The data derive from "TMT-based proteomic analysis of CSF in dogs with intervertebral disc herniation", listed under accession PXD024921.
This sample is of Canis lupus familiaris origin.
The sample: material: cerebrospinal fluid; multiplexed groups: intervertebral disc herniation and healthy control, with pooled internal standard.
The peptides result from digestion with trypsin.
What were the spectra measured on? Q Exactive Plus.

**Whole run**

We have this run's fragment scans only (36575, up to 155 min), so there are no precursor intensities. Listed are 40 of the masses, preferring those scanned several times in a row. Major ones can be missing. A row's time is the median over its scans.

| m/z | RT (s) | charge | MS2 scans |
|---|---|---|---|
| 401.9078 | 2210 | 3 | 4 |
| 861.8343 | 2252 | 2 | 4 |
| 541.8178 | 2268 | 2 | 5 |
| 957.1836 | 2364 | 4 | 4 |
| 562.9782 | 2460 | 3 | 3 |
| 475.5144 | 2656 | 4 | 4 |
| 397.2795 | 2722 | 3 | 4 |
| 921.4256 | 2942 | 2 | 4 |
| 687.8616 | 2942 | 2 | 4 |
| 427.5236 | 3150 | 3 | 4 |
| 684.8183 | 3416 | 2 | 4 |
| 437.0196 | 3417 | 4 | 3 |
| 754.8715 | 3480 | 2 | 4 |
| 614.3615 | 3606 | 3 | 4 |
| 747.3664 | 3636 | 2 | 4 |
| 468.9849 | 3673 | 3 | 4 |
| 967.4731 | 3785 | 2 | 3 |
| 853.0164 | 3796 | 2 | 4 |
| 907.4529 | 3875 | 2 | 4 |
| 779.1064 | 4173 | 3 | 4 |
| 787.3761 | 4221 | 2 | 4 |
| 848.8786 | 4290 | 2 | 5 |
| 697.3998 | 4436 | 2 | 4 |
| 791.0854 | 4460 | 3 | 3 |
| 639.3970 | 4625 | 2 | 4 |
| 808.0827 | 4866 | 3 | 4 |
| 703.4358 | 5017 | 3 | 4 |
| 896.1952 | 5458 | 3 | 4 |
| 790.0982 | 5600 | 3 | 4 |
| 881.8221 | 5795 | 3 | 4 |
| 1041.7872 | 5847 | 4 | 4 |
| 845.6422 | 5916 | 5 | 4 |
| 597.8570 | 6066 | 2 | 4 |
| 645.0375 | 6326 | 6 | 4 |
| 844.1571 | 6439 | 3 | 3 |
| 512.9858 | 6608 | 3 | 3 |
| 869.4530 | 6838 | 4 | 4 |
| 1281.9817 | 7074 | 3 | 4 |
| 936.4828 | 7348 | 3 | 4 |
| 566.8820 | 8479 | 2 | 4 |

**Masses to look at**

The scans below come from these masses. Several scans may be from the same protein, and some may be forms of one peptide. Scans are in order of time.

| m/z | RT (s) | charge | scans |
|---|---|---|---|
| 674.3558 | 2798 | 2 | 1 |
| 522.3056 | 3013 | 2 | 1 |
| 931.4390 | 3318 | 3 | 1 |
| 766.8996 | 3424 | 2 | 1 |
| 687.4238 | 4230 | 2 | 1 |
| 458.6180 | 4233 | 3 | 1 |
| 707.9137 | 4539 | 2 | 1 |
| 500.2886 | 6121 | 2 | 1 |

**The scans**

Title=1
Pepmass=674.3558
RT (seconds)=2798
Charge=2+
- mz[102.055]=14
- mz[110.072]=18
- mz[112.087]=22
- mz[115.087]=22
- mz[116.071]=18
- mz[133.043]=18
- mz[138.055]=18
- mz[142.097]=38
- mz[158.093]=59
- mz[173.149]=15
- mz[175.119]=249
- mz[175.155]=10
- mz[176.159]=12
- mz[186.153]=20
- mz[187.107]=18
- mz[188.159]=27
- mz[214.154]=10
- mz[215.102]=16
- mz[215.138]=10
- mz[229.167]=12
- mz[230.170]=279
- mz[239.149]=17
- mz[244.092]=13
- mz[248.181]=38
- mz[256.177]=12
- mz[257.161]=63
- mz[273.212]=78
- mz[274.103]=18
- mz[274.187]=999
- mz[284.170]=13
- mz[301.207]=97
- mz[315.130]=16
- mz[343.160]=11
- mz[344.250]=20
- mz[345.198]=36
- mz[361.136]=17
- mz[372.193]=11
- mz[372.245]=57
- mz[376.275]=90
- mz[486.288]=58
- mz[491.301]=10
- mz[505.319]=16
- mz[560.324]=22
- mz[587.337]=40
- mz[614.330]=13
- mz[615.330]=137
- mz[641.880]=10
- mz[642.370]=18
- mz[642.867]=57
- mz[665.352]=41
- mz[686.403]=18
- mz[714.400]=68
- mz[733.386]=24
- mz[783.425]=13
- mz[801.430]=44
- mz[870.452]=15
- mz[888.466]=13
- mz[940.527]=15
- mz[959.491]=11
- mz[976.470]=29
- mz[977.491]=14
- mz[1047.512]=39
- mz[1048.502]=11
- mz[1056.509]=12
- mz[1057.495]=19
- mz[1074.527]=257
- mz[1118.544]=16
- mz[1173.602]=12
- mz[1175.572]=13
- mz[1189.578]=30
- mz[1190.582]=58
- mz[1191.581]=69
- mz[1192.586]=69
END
Plausible peptides:
- (+229.16)-AANEVSSADVR: 99%
Assigned peaks: 175.12: y1 | 274.19: y2 | 733.39: y7 | 976.47: y9 | 1047.51: y10 | 301.21: b1 | 372.25: b2 | 486.29: b3 | 615.33: b4 | 714.40: b5 | 801.43: b6 | 888.47: b7 | 959.49: b8 | 1074.53: b9 | 1173.60: b10 | 158.09: y1-NH3 | 256.18: y2-H2O | 257.16: y2-NH3 | 783.43: b6-H2O | 870.45: b7-H2O | 1056.51: b9-H2O | 1057.50: b9-NH3 | 273.21: a1 | 344.25: a2 | 587.34: a4 | 686.40: a5 | 665.35: prec-H2O++ | 187.11: VS internal | 215.10: DV internal | 244.09: NE internal | 274.10: SAD internal | 315.13: ANE internal | 343.16: NEV internal | 361.14: SSAD internal | 102.06: E immonium | 112.09: R-NH3 immonium | 230.17: cleaved tag

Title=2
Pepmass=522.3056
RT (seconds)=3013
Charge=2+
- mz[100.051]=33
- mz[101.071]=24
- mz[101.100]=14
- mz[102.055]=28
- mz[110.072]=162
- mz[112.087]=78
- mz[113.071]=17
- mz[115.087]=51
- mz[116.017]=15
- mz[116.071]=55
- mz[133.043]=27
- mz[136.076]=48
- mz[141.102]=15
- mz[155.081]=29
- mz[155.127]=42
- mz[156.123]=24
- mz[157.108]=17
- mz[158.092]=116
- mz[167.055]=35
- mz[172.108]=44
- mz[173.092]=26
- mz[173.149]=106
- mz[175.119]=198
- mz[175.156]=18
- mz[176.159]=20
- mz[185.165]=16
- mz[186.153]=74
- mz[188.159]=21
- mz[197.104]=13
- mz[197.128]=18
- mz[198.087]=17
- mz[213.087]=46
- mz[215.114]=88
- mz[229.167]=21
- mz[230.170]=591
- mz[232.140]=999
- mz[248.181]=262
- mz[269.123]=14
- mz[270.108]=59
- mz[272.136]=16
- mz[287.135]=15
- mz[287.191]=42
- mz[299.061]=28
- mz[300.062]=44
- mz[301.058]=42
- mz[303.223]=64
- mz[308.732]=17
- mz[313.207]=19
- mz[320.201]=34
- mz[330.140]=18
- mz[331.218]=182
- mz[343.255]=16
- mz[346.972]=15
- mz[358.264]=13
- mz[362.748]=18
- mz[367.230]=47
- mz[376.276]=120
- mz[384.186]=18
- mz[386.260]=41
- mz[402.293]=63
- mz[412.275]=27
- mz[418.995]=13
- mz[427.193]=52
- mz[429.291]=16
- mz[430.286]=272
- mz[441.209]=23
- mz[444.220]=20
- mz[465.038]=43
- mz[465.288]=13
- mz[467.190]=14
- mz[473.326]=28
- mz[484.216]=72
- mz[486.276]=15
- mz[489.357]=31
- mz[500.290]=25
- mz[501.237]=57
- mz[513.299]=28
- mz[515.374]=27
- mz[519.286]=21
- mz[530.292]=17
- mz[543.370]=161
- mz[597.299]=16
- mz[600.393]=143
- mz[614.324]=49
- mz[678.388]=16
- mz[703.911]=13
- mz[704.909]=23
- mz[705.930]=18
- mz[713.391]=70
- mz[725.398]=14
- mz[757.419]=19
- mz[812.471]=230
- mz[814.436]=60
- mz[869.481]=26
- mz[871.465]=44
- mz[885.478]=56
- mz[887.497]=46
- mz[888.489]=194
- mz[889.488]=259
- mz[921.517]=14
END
Plausible peptides:
- (+229.16)-TVIGPDGR: 99%
Assigned peaks: 175.12: y1 | 232.14: y2 | 444.22: y4 | 501.24: y5 | 614.32: y6 | 713.39: y7 | 331.22: b1 | 430.29: b2 | 543.37: b3 | 600.39: b4 | 812.47: b6 | 157.11: y1-H2O | 158.09: y1-NH3 | 215.11: y2-NH3 | 330.14: y3-NH3 | 427.19: y4-NH3 | 484.22: y5-NH3 | 597.30: y6-NH3 | 412.28: b2-H2O | 303.22: a1 | 402.29: a2 | 515.37: a3 | 513.30: prec-H2O++ | 155.08: GP internal | 213.09: PD internal | 270.11: GPD internal | 112.09: R-NH3 immonium | 230.17: cleaved tag

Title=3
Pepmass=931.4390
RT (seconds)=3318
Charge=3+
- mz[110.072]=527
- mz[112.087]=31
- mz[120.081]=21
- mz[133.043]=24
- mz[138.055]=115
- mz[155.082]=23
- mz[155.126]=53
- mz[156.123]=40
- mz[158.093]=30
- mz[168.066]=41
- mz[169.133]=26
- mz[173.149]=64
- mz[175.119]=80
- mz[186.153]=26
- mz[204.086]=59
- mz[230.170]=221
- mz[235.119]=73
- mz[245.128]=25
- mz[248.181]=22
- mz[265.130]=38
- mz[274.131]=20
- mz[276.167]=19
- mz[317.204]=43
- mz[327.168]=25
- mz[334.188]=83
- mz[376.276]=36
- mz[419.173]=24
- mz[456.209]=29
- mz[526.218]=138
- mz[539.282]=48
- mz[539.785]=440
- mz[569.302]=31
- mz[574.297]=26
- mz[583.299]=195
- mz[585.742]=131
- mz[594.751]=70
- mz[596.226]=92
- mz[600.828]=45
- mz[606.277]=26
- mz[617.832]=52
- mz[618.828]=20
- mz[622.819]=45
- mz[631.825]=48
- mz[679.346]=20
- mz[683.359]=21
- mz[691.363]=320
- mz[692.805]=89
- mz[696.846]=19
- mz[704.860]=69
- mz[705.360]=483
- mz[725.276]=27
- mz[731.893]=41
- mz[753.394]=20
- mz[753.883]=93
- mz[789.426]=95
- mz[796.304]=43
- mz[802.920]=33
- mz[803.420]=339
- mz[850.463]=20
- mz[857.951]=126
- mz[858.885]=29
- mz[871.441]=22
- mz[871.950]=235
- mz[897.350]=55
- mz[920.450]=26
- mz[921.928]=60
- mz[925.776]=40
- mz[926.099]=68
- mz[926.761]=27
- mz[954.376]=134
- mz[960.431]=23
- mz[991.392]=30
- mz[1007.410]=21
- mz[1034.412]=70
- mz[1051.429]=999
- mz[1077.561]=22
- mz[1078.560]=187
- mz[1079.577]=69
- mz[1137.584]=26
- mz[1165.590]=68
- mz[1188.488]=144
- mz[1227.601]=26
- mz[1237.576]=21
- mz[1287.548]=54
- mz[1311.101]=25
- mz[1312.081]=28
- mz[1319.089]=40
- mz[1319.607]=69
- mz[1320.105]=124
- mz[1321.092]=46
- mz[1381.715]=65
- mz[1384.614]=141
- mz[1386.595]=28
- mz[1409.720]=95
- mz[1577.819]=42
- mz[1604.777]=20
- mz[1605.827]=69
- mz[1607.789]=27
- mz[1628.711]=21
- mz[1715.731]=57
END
Plausible peptides: unidentified

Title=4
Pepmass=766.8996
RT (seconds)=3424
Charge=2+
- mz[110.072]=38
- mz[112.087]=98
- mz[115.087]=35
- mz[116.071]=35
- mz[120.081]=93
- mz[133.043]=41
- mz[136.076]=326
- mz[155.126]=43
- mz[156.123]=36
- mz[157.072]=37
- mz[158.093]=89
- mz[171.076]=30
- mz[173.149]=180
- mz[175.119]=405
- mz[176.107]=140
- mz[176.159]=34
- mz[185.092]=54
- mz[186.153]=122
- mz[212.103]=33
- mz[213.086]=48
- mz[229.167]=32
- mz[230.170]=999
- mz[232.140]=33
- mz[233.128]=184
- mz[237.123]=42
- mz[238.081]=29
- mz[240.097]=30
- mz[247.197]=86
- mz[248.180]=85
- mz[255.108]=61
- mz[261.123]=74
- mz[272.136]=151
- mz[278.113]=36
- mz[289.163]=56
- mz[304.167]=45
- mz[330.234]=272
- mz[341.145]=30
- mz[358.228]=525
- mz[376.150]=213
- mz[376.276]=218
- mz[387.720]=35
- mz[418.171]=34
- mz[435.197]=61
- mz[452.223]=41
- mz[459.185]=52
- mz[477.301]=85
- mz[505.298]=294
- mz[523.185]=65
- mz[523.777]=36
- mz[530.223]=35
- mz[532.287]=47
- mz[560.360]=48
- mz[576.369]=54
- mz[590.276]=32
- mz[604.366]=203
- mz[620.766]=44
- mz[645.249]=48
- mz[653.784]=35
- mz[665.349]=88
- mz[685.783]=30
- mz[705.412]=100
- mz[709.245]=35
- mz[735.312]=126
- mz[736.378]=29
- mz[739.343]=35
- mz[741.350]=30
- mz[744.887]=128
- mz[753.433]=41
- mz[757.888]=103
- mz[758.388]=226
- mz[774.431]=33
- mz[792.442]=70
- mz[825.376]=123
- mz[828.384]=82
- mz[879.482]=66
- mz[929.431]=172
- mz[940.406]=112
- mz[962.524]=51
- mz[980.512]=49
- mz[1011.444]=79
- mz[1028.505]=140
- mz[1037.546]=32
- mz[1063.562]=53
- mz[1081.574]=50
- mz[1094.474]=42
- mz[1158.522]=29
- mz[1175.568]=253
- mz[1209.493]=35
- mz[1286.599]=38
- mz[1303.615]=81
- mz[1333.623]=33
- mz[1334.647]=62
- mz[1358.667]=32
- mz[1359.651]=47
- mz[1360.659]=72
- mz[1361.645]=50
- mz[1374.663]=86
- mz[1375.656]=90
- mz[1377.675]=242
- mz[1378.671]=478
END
Plausible peptides:
- (+229.16)-QFVTSSTTYNR: 99%
Assigned peaks: 175.12: y1 | 289.16: y2 | 452.22: y3 | 741.35: y6 | 828.38: y7 | 929.43: y8 | 1028.51: y9 | 1175.57: y10 | 358.23: b1 | 505.30: b2 | 604.37: b3 | 705.41: b4 | 792.44: b5 | 879.48: b6 | 980.51: b7 | 1081.57: b8 | 1358.67: b10 | 158.09: y1-NH3 | 272.14: y2-NH3 | 435.20: y3-NH3 | 774.43: b5-H2O | 962.52: b7-H2O | 1063.56: b8-H2O | 330.23: a1 | 477.30: a2 | 576.37: a3 | 757.89: prec-H2O++ | 758.39: prec-NH3++ | 278.11: YN internal | 112.09: R-NH3 immonium | 120.08: F immonium | 136.08: Y immonium | 230.17: cleaved tag

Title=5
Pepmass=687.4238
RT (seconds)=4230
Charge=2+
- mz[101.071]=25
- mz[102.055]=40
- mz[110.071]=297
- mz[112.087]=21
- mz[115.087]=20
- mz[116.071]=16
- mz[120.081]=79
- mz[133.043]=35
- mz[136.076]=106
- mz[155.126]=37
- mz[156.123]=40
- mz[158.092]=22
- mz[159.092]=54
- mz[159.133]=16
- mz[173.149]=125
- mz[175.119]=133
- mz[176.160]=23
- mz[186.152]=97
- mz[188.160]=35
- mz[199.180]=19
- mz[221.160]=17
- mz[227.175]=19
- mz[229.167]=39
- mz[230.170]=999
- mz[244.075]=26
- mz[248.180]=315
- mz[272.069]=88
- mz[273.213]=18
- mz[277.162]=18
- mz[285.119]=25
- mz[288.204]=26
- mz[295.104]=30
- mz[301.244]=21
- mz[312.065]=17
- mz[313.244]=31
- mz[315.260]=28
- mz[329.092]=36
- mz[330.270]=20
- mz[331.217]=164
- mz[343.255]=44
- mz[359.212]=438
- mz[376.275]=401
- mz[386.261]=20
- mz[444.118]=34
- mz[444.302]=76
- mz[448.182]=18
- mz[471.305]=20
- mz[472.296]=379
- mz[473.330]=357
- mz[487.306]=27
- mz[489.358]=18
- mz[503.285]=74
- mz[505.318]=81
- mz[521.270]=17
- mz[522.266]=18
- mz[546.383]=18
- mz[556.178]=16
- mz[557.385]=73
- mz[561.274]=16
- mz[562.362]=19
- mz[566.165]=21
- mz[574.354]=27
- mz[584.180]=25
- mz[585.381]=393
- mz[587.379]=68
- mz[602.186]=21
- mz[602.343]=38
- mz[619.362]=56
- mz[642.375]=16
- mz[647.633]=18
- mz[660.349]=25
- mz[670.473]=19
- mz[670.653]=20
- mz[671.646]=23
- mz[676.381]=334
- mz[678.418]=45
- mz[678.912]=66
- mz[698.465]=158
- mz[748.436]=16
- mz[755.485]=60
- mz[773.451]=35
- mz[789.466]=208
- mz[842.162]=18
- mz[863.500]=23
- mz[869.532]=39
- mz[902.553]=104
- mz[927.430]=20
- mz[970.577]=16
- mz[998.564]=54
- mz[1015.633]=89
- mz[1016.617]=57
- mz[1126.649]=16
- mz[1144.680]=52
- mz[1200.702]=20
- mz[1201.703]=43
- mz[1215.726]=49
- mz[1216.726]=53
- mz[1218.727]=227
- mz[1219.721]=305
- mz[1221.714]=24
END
Plausible peptides:
- (+229.16)-ELLIGNEK(+229.16): 99%
Assigned peaks: 376.28: y1 | 505.32: y2 | 619.36: y3 | 676.38: y4 | 789.47: y5 | 902.55: y6 | 1015.63: y7 | 359.21: b1 | 472.30: b2 | 585.38: b3 | 698.47: b4 | 755.49: b5 | 869.53: b6 | 998.56: b7 | 487.31: y2-H2O | 331.22: a1 | 444.30: a2 | 557.39: a3 | 670.47: a4 | 970.58: a7 | 678.42: prec-H2O++ | 678.91: prec-NH3++ | 102.06: E immonium | 230.17: cleaved tag

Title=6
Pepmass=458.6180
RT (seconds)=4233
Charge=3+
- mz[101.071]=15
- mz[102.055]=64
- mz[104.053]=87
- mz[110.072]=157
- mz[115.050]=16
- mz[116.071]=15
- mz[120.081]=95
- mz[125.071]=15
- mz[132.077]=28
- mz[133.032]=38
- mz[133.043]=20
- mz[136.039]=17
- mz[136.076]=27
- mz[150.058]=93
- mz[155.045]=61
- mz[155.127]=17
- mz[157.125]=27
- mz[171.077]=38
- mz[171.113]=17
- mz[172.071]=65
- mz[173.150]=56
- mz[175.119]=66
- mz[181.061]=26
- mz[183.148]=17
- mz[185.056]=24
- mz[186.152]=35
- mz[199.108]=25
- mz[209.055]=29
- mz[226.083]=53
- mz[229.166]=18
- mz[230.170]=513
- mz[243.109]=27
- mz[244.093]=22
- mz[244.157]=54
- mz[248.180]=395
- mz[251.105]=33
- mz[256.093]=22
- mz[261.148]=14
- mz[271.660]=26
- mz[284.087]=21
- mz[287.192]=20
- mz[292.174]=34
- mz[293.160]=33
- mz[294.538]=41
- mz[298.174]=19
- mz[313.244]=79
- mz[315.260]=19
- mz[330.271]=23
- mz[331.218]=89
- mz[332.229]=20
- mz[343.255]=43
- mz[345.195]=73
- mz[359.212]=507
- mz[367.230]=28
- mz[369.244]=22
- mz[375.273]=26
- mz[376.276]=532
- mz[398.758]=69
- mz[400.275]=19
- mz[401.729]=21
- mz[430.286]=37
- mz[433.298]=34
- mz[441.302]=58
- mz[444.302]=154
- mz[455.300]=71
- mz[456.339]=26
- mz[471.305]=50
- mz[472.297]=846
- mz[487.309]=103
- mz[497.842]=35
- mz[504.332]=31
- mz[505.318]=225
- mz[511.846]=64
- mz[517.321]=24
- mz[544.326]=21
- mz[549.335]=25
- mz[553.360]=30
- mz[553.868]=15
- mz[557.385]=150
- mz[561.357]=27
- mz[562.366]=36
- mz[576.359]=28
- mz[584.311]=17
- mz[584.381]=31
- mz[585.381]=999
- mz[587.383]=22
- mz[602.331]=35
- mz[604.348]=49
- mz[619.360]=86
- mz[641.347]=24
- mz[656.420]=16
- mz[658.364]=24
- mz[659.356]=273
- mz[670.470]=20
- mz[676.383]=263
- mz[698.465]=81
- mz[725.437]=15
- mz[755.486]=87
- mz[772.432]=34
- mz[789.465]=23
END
Same neutral mass as scan 5, at another charge and at about the same time. Shared peaks include scan 5's b3, b4, b5, y1, y2, y3, y4 and y5.
Plausible peptides:
- (+229.16)-ELLIGNEK(+229.16): 99%
Assigned peaks: 376.28: y1 | 505.32: y2 | 619.36: y3 | 676.38: y4 | 789.47: y5 | 359.21: b1 | 472.30: b2 | 585.38: b3 | 698.47: b4 | 755.49: b5 | 487.31: y2-H2O | 244.16: y2-H2O++ | 602.33: y3-NH3 | 659.36: y4-NH3 | 772.43: y5-NH3 | 331.22: a1 | 444.30: a2 | 557.39: a3 | 670.47: a4 | 171.11: IG internal | 172.07: GN internal | 226.08: NE-H2O internal | 244.09: NE internal | 102.06: E immonium | 230.17: cleaved tag

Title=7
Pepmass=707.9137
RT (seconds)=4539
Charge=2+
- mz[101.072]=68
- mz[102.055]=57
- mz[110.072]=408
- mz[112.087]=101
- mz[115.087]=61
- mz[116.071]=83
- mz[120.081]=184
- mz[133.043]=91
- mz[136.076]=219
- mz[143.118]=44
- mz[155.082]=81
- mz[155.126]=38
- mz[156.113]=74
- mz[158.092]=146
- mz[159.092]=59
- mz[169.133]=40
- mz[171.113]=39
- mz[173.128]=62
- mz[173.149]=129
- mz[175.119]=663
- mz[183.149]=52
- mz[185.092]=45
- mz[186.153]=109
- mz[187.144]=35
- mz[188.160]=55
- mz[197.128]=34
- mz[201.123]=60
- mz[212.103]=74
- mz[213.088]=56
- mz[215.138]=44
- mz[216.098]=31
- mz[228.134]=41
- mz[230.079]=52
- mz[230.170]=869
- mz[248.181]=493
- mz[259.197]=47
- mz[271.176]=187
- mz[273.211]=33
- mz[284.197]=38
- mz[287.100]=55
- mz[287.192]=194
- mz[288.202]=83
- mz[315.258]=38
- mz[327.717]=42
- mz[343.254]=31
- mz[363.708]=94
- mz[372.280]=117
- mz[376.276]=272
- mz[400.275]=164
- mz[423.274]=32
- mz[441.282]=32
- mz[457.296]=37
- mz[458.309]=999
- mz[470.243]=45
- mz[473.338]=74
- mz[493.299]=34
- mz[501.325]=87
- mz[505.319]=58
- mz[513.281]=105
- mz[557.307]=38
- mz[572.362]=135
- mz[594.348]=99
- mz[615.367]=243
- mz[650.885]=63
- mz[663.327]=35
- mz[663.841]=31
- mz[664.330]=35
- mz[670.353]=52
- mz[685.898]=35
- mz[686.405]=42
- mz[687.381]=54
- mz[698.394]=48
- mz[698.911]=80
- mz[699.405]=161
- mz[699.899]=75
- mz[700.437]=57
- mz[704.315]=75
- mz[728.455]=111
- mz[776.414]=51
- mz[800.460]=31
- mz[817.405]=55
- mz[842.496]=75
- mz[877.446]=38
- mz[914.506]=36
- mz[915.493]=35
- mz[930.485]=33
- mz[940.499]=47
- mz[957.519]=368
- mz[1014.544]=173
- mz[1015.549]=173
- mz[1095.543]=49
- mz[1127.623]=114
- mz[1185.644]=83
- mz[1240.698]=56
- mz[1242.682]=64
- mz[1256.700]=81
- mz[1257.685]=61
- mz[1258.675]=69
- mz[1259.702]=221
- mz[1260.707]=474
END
Plausible peptides:
- (+229.16)-GLTNINDGLLR: 99%
Assigned peaks: 175.12: y1 | 288.20: y2 | 458.31: y4 | 687.38: y6 | 800.46: y7 | 914.51: y8 | 1015.55: y9 | 287.19: b1 | 400.28: b2 | 501.33: b3 | 615.37: b4 | 728.46: b5 | 842.50: b6 | 957.52: b7 | 1014.54: b8 | 1127.62: b9 | 1240.70: b10 | 158.09: y1-NH3 | 271.18: y2-NH3 | 441.28: y4-NH3 | 670.35: y6-NH3 | 940.50: b7-NH3 | 259.20: a1 | 372.28: a2 | 698.91: prec-H2O++ | 699.41: prec-NH3++ | 284.20: GLL internal | 287.10: NDG internal | 112.09: R-NH3 immonium | 230.17: cleaved tag

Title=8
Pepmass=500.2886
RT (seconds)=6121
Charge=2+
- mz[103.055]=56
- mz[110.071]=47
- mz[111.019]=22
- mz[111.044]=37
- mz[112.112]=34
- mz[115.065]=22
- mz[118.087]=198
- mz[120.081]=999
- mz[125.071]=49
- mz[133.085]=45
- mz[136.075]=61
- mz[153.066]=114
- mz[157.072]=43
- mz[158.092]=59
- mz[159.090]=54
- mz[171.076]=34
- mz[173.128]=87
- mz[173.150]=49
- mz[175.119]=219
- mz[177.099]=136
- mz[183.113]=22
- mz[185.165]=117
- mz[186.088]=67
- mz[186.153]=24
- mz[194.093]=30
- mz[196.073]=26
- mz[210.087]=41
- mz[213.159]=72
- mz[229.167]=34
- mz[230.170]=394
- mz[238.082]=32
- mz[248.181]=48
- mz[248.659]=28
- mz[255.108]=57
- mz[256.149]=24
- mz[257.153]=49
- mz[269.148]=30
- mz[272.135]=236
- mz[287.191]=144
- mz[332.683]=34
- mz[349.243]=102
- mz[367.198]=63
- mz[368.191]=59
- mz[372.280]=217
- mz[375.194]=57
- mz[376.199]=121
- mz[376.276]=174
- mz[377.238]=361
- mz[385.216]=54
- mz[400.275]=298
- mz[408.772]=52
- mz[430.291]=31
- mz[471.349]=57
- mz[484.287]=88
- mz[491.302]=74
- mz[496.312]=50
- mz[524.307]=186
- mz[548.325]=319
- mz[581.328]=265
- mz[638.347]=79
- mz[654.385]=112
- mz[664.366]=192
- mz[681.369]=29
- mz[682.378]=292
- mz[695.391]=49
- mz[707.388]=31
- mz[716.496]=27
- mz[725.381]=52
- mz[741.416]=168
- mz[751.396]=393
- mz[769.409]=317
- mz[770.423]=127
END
Plausible peptides:
- (+229.16)-FFGTSIV: 98%
Assigned peaks: 118.09: y1 | 377.24: b1 | 524.31: b2 | 581.33: b3 | 682.38: b4 | 769.41: b5 | 213.16: y2-H2O | 664.37: b4-H2O | 751.40: b5-H2O | 349.24: a1 | 496.31: a2 | 654.39: a4 | 741.42: a5 | 120.08: F immonium | 230.17: cleaved tag

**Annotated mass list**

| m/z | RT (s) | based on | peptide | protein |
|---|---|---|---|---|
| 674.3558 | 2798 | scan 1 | (+229.16)-AANEVSSADVR | LSAMP |
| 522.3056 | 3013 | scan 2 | (+229.16)-TVIGPDGR | FGA |
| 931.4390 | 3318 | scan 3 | unknown | - |
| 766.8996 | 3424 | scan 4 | (+229.16)-QFVTSSTTYNR | FGA |
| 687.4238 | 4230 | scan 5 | (+229.16)-ELLIGNEK(+229.16) | FGA |
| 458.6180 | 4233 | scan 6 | (+229.16)-ELLIGNEK(+229.16) | FGA |
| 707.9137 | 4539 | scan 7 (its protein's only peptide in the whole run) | (+229.16)-GLTNINDGLLR | ITIH3 (rests on one peptide) |
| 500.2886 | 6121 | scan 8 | (+229.16)-FFGTSIV | FGA |

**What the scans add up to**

- Scans 2, 4, 5, 6 and 8: 4 peptides of Fibrinogen alpha chain (FGA, A0A8I3NBI4). These scans cover residues 491-498, 518-525, 565-571 and 619-629 of its 907 residues.